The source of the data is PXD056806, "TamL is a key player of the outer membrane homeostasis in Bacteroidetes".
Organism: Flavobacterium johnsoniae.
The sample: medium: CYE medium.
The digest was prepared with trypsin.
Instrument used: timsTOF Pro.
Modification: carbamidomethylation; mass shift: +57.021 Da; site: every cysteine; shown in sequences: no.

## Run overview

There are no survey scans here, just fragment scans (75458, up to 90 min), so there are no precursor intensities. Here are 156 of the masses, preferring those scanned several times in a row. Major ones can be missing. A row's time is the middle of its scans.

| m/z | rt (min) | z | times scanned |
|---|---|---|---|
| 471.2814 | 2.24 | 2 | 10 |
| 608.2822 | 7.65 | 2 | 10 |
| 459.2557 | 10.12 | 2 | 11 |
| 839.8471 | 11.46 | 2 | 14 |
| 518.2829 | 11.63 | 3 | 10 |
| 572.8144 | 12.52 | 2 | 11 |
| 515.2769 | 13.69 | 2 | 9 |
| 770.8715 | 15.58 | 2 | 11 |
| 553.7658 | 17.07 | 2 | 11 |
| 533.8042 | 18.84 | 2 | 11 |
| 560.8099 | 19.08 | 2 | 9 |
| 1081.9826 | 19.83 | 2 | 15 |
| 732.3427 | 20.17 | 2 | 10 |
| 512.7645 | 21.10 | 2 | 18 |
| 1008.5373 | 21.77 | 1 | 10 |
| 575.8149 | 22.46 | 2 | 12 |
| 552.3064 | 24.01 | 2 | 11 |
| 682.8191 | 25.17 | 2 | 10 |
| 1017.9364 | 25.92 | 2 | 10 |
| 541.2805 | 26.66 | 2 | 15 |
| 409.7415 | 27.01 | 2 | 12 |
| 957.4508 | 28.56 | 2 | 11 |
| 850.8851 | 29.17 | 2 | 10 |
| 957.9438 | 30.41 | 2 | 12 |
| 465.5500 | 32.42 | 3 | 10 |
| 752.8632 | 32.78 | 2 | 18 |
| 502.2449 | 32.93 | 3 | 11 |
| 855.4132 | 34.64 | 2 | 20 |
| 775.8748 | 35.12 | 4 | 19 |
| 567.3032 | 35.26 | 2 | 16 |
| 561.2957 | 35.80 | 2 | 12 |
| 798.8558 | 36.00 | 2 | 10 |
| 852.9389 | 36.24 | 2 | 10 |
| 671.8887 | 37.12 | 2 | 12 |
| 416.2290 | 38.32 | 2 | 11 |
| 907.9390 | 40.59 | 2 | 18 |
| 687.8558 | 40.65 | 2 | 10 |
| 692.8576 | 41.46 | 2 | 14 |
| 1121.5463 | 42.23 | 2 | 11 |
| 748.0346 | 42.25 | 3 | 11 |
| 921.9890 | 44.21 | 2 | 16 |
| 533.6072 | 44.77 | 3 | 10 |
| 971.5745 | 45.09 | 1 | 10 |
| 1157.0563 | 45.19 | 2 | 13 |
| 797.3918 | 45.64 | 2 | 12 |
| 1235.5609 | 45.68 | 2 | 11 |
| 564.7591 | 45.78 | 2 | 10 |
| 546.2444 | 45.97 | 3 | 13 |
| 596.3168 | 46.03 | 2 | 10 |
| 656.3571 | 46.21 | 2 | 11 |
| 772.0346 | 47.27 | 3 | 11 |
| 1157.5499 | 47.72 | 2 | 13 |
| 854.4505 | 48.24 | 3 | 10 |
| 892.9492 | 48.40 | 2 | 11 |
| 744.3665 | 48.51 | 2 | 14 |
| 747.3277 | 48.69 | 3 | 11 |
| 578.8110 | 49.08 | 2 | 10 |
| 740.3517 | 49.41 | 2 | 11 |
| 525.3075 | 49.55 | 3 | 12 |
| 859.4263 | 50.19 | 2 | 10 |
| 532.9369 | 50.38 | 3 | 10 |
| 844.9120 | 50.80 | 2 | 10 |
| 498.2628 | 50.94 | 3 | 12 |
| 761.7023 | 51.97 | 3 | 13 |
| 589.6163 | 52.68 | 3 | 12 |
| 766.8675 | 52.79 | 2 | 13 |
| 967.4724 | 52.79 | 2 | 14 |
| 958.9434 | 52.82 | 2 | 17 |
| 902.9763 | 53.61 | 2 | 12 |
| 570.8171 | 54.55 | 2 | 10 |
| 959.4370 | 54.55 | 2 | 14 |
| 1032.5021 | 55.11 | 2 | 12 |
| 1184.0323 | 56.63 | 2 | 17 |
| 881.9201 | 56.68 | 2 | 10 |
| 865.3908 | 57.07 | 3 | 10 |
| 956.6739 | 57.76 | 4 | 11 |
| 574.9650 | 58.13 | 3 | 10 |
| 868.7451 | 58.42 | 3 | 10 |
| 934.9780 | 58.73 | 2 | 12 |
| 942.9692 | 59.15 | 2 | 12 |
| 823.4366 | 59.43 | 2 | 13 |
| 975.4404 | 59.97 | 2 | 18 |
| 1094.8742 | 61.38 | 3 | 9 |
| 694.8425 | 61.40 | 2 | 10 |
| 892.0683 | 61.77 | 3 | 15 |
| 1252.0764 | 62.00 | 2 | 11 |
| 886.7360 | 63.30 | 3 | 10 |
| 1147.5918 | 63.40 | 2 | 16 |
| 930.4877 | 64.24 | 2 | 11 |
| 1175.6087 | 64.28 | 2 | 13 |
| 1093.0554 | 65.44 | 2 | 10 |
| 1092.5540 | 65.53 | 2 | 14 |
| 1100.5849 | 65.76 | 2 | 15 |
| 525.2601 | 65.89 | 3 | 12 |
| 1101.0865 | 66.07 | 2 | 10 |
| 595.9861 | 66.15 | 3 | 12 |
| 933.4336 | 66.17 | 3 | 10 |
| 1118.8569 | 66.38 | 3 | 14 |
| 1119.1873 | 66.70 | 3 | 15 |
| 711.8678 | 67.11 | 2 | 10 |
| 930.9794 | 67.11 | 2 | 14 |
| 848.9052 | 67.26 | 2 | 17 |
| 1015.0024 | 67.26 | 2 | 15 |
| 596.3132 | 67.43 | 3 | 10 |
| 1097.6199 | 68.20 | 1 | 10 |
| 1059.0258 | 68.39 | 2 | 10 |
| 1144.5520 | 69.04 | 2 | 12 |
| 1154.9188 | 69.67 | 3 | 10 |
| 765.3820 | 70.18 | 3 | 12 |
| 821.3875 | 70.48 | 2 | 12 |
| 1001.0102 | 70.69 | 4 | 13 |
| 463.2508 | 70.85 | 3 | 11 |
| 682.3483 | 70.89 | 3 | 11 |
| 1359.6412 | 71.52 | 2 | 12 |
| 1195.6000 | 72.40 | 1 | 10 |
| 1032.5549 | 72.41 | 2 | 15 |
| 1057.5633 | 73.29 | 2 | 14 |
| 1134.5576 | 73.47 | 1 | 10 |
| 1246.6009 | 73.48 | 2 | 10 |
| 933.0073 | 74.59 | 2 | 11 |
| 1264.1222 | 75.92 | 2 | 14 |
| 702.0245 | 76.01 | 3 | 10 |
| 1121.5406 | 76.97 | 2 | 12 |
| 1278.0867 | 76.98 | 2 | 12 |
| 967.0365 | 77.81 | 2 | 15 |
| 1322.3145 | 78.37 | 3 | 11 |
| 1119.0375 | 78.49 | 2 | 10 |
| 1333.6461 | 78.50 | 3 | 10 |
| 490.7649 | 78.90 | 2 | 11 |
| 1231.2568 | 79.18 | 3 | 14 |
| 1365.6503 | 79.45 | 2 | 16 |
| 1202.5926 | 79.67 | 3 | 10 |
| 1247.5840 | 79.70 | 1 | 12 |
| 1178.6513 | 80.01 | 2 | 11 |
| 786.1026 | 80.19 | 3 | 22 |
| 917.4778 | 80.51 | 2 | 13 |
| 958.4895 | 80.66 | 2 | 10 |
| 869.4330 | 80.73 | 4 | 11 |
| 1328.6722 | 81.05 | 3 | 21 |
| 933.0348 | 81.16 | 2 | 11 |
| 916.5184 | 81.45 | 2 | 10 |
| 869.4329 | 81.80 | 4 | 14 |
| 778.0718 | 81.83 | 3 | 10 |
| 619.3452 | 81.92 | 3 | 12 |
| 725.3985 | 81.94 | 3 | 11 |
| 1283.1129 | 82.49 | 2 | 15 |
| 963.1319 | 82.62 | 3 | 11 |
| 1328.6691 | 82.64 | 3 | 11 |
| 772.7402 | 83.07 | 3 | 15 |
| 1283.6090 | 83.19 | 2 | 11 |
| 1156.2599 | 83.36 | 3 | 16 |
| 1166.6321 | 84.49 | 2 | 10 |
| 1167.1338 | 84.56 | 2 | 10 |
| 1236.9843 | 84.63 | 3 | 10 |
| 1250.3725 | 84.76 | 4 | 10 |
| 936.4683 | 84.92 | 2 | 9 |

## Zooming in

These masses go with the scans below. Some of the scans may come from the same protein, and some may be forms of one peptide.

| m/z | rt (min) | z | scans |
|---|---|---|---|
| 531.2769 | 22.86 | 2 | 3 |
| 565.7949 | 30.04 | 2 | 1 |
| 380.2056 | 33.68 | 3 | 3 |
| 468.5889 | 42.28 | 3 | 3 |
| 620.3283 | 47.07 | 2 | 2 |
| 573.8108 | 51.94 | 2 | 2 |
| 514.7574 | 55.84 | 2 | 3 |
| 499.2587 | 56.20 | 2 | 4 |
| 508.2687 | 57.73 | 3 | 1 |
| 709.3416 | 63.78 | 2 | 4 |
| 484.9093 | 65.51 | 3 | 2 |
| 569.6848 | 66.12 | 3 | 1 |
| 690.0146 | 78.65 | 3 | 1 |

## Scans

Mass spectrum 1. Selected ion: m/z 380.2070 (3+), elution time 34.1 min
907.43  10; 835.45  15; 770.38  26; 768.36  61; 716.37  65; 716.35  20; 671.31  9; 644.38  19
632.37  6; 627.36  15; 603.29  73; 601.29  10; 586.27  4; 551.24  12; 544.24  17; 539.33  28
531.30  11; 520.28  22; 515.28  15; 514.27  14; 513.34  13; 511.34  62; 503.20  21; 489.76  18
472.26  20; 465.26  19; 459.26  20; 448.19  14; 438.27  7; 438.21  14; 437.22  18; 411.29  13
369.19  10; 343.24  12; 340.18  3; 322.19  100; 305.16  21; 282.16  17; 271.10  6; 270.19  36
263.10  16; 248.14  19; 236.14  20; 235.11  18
Best candidate: TLRPAYDFR
Posterior probability: 99%
What each peak is:
mz,ion
305.16,y2-NH3+
322.19,y2+
343.24,a3+
437.22,y3+
539.33,b5+
671.31,y5+
768.36,y6+
907.43,y7-NH3+

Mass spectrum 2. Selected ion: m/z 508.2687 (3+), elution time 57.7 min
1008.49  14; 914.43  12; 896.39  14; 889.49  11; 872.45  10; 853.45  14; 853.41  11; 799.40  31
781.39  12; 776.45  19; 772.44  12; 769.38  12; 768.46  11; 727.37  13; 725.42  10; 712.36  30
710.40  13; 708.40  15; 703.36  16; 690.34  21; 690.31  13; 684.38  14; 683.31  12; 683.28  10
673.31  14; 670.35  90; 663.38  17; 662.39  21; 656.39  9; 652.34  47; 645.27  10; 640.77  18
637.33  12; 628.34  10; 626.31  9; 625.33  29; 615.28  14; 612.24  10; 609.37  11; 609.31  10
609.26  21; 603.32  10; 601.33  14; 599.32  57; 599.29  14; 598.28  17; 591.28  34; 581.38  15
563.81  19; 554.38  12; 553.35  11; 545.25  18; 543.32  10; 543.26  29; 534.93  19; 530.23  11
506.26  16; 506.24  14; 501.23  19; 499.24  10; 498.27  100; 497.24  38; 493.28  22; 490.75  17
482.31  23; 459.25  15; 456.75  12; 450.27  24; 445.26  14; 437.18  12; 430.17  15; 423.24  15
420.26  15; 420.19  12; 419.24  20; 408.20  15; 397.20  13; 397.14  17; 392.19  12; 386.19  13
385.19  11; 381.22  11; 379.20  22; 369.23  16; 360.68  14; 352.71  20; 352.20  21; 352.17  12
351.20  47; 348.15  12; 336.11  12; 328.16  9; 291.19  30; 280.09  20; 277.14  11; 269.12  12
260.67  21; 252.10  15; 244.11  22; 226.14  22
Best candidate: VKNGPLDEATFFGK
Posterior probability: 99%
What each peak is:
mz,ion
351.20,y3+
352.17,FFG internal
498.27,y4+
581.38,a6+
599.32,y5+
609.37,b6+
703.36,y13-H2O++
712.36,y13++
781.39,y7-H2O+
799.40,y7+
853.45,b8+
914.43,y8+

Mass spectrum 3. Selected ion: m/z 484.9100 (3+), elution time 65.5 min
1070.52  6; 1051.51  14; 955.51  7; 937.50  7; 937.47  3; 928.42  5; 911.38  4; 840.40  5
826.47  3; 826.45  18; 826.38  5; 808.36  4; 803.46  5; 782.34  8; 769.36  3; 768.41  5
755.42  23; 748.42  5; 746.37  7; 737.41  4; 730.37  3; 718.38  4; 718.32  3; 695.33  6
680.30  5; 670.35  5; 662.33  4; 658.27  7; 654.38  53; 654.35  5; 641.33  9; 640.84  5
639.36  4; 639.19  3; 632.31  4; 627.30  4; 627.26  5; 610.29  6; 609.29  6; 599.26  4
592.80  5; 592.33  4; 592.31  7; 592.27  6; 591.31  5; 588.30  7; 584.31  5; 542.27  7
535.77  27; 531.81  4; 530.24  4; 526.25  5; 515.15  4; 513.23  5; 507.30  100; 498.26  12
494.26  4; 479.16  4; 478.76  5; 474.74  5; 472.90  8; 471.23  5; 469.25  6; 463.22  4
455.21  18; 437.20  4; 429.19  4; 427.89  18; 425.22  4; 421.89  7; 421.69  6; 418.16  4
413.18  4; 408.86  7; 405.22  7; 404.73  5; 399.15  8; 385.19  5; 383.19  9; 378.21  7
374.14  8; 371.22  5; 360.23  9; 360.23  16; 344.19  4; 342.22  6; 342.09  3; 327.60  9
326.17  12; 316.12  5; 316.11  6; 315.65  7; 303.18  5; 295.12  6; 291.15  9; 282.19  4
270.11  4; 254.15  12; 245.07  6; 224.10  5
Best candidate: N(+0.98)GPLDEATFFGKR
Posterior probability: 95%
What each peak is:
mz,ion
254.15,y4++
270.11,b3+
326.17,PLD internal
360.23,y3+
378.21,y6++
383.19,b4+
404.73,y7-H2O++
405.22,y7-NH3++
455.21,PLDE internal
469.25,y8-H2O++
507.30,y4+
526.25,PLDEA internal
535.77,y9++
592.31,y10++
599.26,a6+
627.26,b6+
627.30,PLDEAT internal
640.84,y11++
654.38,y5+
737.41,y6-H2O+
755.42,y6+
826.45,y7+
928.42,b9-H2O+
937.50,y8-H2O+
955.51,y8+
1070.52,y9+

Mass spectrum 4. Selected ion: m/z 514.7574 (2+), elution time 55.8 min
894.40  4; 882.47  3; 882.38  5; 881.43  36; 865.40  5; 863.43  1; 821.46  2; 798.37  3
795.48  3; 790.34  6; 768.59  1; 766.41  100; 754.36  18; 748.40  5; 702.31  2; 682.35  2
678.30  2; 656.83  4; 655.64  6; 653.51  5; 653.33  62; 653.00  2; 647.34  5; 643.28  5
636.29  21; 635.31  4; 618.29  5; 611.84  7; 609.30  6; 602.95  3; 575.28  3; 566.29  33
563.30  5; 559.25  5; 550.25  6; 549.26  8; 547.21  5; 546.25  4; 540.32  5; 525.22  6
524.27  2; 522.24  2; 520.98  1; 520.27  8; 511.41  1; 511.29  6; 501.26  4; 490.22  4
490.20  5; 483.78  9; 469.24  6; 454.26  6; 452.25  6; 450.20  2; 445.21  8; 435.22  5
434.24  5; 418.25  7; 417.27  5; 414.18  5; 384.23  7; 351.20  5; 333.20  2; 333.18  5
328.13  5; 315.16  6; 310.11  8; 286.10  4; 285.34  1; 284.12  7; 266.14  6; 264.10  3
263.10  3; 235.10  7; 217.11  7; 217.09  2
Best candidate: FDLSNTFGK
Posterior probability: 99%
What each peak is:
mz,ion
263.10,b2+
351.20,y3+
434.24,y4-H2O+
435.22,y4-NH3+
445.21,b4-H2O+
450.20,SNTF internal
452.25,y4+
549.26,y5-NH3+
559.25,b5-H2O+
566.29,y5+
635.31,y6-H2O+
636.29,y6-NH3+
653.33,y6+
678.30,b6+
748.40,y7-H2O+
766.41,y7+
863.43,y8-H2O+
881.43,y8+
882.38,b8+

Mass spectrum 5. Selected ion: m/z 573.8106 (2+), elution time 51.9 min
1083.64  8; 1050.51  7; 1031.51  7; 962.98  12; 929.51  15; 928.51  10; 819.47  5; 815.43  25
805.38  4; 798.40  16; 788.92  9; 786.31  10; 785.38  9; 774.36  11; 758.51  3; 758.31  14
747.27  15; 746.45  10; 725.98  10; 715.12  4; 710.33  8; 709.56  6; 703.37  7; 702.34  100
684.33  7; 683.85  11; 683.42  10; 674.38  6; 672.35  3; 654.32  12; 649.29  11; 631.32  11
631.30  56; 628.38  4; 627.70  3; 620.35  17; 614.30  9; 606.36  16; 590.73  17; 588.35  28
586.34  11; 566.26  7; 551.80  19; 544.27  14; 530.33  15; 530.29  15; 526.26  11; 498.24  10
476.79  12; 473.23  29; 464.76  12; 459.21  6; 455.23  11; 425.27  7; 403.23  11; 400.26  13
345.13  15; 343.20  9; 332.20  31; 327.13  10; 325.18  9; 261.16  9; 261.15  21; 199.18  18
Best candidate: AFLLASAPDNK
Posterior probability: 99%
What each peak is:
mz,ion
261.15,y2+
327.13,PDN internal
332.20,b3+
343.20,LASA internal
455.23,y4-H2O+
464.76,y9++
473.23,y4+
526.26,y5-H2O+
544.27,y5+
631.30,y6+
674.38,b7+
684.33,y7-H2O+
702.34,y7+
798.40,y8-NH3+
815.43,y8+
928.51,y9+

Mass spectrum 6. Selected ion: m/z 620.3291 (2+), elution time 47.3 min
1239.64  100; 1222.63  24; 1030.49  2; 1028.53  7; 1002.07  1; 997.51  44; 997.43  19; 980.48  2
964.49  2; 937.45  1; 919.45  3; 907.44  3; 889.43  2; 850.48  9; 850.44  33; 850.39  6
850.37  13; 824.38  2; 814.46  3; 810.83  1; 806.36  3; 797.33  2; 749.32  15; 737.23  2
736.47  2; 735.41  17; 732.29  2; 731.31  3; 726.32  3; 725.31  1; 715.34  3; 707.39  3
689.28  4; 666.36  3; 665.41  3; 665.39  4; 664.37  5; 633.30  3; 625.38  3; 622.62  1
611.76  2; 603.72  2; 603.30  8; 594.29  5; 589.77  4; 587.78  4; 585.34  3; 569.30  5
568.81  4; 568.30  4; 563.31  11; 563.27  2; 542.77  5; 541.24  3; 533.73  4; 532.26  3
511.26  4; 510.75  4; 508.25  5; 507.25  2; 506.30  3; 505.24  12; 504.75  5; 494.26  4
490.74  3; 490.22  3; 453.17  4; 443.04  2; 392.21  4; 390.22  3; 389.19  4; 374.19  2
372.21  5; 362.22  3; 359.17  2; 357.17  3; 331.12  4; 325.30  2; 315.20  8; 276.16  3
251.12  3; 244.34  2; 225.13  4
Best candidate: NKFDAGLAFTR
Posterior probability: 99%
What each peak is:
mz,ion
225.13,b2-H2O+
276.16,y2+
362.22,a3+
372.21,b3-H2O+
490.74,y9-NH3++
494.26,y4+
505.24,b4+
563.31,y10++
633.30,b6+
664.37,y6+
735.41,y7+
850.44,y8+
964.49,b9+
980.48,y9-NH3+
997.51,y9+
1239.64,parent+

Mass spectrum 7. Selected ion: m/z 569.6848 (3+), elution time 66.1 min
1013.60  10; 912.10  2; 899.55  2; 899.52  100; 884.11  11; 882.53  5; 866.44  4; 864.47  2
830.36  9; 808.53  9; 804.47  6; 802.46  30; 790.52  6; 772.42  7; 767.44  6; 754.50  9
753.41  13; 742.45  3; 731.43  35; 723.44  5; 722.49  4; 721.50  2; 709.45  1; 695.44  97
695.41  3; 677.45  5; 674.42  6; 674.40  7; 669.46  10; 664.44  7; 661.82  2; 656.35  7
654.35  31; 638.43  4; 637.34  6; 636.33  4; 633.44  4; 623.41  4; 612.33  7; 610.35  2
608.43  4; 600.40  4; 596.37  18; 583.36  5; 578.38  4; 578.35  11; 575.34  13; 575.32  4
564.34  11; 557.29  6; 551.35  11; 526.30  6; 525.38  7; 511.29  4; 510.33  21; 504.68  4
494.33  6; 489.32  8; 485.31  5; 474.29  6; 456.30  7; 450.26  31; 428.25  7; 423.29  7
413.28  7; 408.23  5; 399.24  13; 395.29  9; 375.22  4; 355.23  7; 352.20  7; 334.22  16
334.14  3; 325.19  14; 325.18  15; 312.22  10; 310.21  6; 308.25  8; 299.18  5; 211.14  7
Best candidate: IGKSPIVIPAGVTVEVK
Posterior probability: 99%
What each peak is:
mz,ion
325.18,PAGV internal
375.22,y3+
450.26,y9++
474.29,y4+
575.34,y5+
596.37,b6+
674.40,y6+
695.44,b7+
731.43,y7+
790.52,b8-H2O+
802.46,y8+
808.53,b8+
899.52,y9+

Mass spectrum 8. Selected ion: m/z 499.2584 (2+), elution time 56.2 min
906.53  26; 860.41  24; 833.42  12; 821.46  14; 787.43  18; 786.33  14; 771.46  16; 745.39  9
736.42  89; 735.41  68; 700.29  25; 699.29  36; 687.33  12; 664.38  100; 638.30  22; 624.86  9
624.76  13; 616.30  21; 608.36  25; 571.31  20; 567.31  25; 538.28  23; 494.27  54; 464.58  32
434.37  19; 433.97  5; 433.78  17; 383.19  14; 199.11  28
Relative to scan 6, this peptide measures about 242.14 Da lighter. The peaks in common include scan 6's y4+, y6+ and y7+.
Best candidate: FDAGLAFTR
Posterior probability: 90%
What each peak is:
mz,ion
494.27,y4+
664.38,y6+
735.41,y7+
833.42,y8-NH3+

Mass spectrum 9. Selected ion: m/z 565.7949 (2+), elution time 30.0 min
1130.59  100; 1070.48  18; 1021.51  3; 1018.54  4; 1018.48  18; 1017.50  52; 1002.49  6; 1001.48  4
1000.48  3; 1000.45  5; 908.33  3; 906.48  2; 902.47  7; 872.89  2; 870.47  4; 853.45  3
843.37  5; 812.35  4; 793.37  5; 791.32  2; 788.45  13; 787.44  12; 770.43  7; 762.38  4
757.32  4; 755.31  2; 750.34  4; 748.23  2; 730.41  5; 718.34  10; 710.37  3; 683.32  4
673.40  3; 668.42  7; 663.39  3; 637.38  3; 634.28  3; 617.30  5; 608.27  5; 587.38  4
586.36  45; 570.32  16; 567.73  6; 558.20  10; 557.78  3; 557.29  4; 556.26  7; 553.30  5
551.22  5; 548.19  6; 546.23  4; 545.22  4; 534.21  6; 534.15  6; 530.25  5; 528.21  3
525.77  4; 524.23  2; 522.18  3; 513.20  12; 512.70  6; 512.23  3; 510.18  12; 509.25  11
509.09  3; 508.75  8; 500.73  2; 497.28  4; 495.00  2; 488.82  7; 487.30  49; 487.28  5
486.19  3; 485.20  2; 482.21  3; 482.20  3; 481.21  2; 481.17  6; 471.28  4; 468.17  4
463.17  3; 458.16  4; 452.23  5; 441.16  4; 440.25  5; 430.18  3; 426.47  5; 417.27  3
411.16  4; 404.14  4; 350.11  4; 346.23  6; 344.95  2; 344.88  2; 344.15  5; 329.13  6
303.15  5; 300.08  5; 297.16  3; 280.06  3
Best candidate: IN(+0.98)DNSVAAGIR
Posterior probability: 99%
What each peak is:
mz,ion
344.15,b3+
441.16,b4-NH3+
487.30,y5+
500.73,y10-NH3++
509.25,y10++
545.22,b5+
586.36,y6+
673.40,y7+
770.43,y8-NH3+
787.44,y8+
843.37,b9+
902.47,y9+
1000.48,y10-NH3+
1001.48,y10-NH3+ isotope
1017.50,y10+

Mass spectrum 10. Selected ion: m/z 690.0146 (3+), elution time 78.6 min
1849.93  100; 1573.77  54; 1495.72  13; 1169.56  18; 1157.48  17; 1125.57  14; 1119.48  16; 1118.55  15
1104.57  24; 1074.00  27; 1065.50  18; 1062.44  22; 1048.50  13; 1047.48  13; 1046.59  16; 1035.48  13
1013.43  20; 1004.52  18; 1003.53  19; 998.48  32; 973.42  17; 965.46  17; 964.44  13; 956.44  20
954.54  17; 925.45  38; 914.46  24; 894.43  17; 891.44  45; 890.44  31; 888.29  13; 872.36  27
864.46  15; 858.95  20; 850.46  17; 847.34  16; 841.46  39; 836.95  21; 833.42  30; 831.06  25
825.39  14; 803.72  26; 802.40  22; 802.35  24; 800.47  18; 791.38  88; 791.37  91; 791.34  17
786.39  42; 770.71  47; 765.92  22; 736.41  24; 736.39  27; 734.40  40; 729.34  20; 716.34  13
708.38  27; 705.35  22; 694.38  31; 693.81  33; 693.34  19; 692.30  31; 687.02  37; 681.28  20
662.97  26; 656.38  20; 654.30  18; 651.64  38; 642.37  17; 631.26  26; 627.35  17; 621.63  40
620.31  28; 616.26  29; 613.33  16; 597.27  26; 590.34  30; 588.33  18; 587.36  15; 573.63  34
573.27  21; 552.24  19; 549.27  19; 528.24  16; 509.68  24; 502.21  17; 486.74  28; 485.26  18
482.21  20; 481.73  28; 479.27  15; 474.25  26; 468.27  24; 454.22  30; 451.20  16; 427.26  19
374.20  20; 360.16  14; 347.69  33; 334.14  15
Best candidate: AFDFGQLNATLVGNINDMK
Posterior probability: 90%
What each peak is:
mz,ion
334.14,b3+
620.31,y5+
716.34,y6-H2O+
791.38,y7+
858.95,y16-H2O++
890.44,y8+
925.45,y17++
964.44,b9+
1003.53,y9+
1047.48,b10-H2O+
1065.50,b10+
1104.57,y10+
1849.93,y17+

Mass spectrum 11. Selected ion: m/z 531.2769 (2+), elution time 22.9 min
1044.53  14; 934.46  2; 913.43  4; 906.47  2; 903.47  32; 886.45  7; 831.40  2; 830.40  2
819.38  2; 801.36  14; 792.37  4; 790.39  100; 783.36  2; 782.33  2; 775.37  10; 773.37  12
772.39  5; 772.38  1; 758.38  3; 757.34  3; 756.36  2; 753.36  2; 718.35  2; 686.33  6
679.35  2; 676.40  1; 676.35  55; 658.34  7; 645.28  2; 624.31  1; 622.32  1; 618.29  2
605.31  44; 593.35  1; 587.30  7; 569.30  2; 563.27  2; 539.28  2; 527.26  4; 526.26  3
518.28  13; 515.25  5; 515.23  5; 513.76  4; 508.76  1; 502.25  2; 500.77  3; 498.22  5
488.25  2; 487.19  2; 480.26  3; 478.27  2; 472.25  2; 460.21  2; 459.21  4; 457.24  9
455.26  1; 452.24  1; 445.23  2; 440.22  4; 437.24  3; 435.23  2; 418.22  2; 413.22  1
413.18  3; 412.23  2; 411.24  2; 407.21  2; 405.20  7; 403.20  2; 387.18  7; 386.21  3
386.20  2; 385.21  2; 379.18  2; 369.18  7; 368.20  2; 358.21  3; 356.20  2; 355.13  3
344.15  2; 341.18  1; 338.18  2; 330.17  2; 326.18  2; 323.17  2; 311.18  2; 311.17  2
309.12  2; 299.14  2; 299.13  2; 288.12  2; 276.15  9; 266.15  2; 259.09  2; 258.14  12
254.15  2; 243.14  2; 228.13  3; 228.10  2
Best candidate: GTINASLEEK
Posterior probability: 99%
What each peak is:
mz,ion
228.13,IN internal
254.15,b3-H2O+
258.14,y2-H2O+
276.15,y2+
330.17,y6-NH3++
369.18,b4-NH3+
387.18,y3-H2O+
405.20,y3+
452.24,y8++
457.24,b5+
518.28,y4+
526.26,b6-H2O+
587.30,y5-H2O+
605.31,y5+
658.34,y6-H2O+
676.35,y6+
772.38,y7-H2O+
773.37,y7-NH3+
790.39,y7+
886.45,y8-NH3+
903.47,y8+

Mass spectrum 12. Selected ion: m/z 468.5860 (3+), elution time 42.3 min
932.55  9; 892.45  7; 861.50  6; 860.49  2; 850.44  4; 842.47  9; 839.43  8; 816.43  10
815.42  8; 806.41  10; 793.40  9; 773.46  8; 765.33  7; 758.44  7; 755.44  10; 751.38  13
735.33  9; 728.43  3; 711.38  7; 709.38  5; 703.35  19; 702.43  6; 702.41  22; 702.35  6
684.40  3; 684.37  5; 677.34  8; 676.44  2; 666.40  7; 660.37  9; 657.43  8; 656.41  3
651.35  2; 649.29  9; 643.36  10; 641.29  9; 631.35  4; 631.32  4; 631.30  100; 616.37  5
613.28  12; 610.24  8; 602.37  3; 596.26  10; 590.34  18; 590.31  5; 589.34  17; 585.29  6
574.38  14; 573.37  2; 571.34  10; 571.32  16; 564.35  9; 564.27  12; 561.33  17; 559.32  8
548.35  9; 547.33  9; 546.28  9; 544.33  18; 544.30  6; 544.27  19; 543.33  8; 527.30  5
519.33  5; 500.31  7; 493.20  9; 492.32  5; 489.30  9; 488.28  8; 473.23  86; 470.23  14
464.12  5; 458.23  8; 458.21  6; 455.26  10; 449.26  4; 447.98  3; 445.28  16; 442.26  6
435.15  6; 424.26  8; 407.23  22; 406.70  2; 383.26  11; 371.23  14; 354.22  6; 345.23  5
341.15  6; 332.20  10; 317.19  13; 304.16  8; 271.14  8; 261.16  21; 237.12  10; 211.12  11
Relative to scan 5, the neutral mass is about 257.13 Da heavier. Recurring here: that scan's y2+, y4+, y5+, y6+, y7+ and y8+. Moved by the same mass: scan 5's b3+ to 589.34 (b5+ here).
Best candidate: EKAFLLASAPDNK
Posterior probability: 90%
What each peak is:
mz,ion
237.12,y4++
261.16,y2+
332.20,AFL internal
445.28,AFLL internal
458.23,b4-H2O+
473.23,y4+
544.27,y5+
571.32,b5-H2O+
589.34,b5+
613.28,y6-H2O+
631.30,y6+
684.40,b6-H2O+
702.35,y7+
702.43,b6+
755.44,b7-H2O+
773.46,b7+
815.42,y8+
842.47,b8-H2O+
860.49,b8+

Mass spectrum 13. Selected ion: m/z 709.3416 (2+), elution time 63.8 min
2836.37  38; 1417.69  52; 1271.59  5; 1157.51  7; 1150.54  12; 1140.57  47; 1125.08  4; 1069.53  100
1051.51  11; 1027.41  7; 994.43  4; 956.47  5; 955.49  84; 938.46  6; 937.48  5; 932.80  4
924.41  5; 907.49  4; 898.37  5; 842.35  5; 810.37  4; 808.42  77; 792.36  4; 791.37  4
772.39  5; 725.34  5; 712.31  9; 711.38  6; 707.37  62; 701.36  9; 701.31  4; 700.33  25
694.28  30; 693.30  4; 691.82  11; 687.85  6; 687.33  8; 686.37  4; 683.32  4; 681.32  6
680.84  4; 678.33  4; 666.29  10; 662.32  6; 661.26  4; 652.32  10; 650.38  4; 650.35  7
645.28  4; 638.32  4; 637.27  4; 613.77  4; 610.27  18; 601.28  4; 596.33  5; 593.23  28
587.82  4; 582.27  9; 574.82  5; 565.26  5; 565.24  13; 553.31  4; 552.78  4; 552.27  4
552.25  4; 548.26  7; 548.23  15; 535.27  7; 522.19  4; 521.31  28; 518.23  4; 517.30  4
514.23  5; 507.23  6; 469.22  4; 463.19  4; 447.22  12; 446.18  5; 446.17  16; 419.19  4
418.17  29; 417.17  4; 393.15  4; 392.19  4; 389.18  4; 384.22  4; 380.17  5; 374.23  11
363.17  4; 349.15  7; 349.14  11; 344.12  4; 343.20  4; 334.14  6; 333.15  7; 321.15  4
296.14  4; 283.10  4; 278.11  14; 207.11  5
Best candidate: GGYANFTGEFLNK
Posterior probability: 99%
What each peak is:
mz,ion
278.11,b3+
321.15,a4+
333.15,ANF internal
349.15,b4+
363.17,NFT internal
374.23,y3+
446.17,b5-NH3+
447.22,GEFL internal
463.19,b5+
521.31,y4+
535.27,y9++
582.27,a6+
593.23,b6-NH3+
610.27,b6+
650.35,y5+
652.32,y11++
680.84,y12++
693.30,b7-H2O+
694.28,b7-NH3+
700.33,parent-H2O++
707.37,y6+
808.42,y7+
937.48,y8-H2O+
938.46,y8-NH3+
955.49,y8+
1027.41,b10-NH3+
1051.51,y9-H2O+
1069.53,y9+
1140.57,y10+
1157.51,b11+
1271.59,b12+

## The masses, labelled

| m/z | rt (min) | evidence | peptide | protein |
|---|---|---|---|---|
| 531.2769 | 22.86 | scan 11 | GTINASLEEK | Iron complex outermembrane recepter protein (A0A1M5P2F0) |
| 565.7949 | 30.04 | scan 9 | IN(+0.98)DNSVAAGIR | Iron complex outermembrane recepter protein (A0A1M5P2F0) |
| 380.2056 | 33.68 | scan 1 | TLRPAYDFR | Iron complex outermembrane recepter protein (A0A1M5P2F0) |
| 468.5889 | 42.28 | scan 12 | EKAFLLASAPDNK | Iron complex outermembrane recepter protein (A0A1M5P2F0) |
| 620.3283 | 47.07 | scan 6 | NKFDAGLAFTR | Iron complex outermembrane recepter protein (A0A1M5P2F0) |
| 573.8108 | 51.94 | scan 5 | AFLLASAPDNK | Iron complex outermembrane recepter protein (A0A1M5P2F0) |
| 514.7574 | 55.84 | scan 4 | FDLSNTFGK | Iron complex outermembrane recepter protein (A0A1M5P2F0) |
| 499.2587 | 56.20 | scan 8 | FDAGLAFTR | Iron complex outermembrane recepter protein (A0A1M5P2F0) |
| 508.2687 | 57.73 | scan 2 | VKNGPLDEATFFGK | Iron complex outermembrane recepter protein (A0A1M5P2F0) |
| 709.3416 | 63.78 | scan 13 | GGYANFTGEFLNK | Iron complex outermembrane recepter protein (A0A1M5P2F0) |
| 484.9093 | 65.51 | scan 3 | N(+0.98)GPLDEATFFGKR | Iron complex outermembrane recepter protein (A0A1M5P2F0) |
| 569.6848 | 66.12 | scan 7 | IGKSPIVIPAGVTVEVK | rplF |
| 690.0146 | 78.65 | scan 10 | AFDFGQLNATLVGNINDMK | Iron complex outermembrane recepter protein (A0A1M5P2F0) |

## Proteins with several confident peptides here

- Scans 1, 2, 3, 4, 5, 6, 8, 9, 10, 11, 12 and 13: 12 peptides of Iron complex outermembrane recepter protein (SAMN05444388_105210, A0A1M5P2F0). These scans cover residues 349-361, 364-372, 440-450, 459-467, 476-485, 776-794, 798-825 and 835-845 of its 928 residues.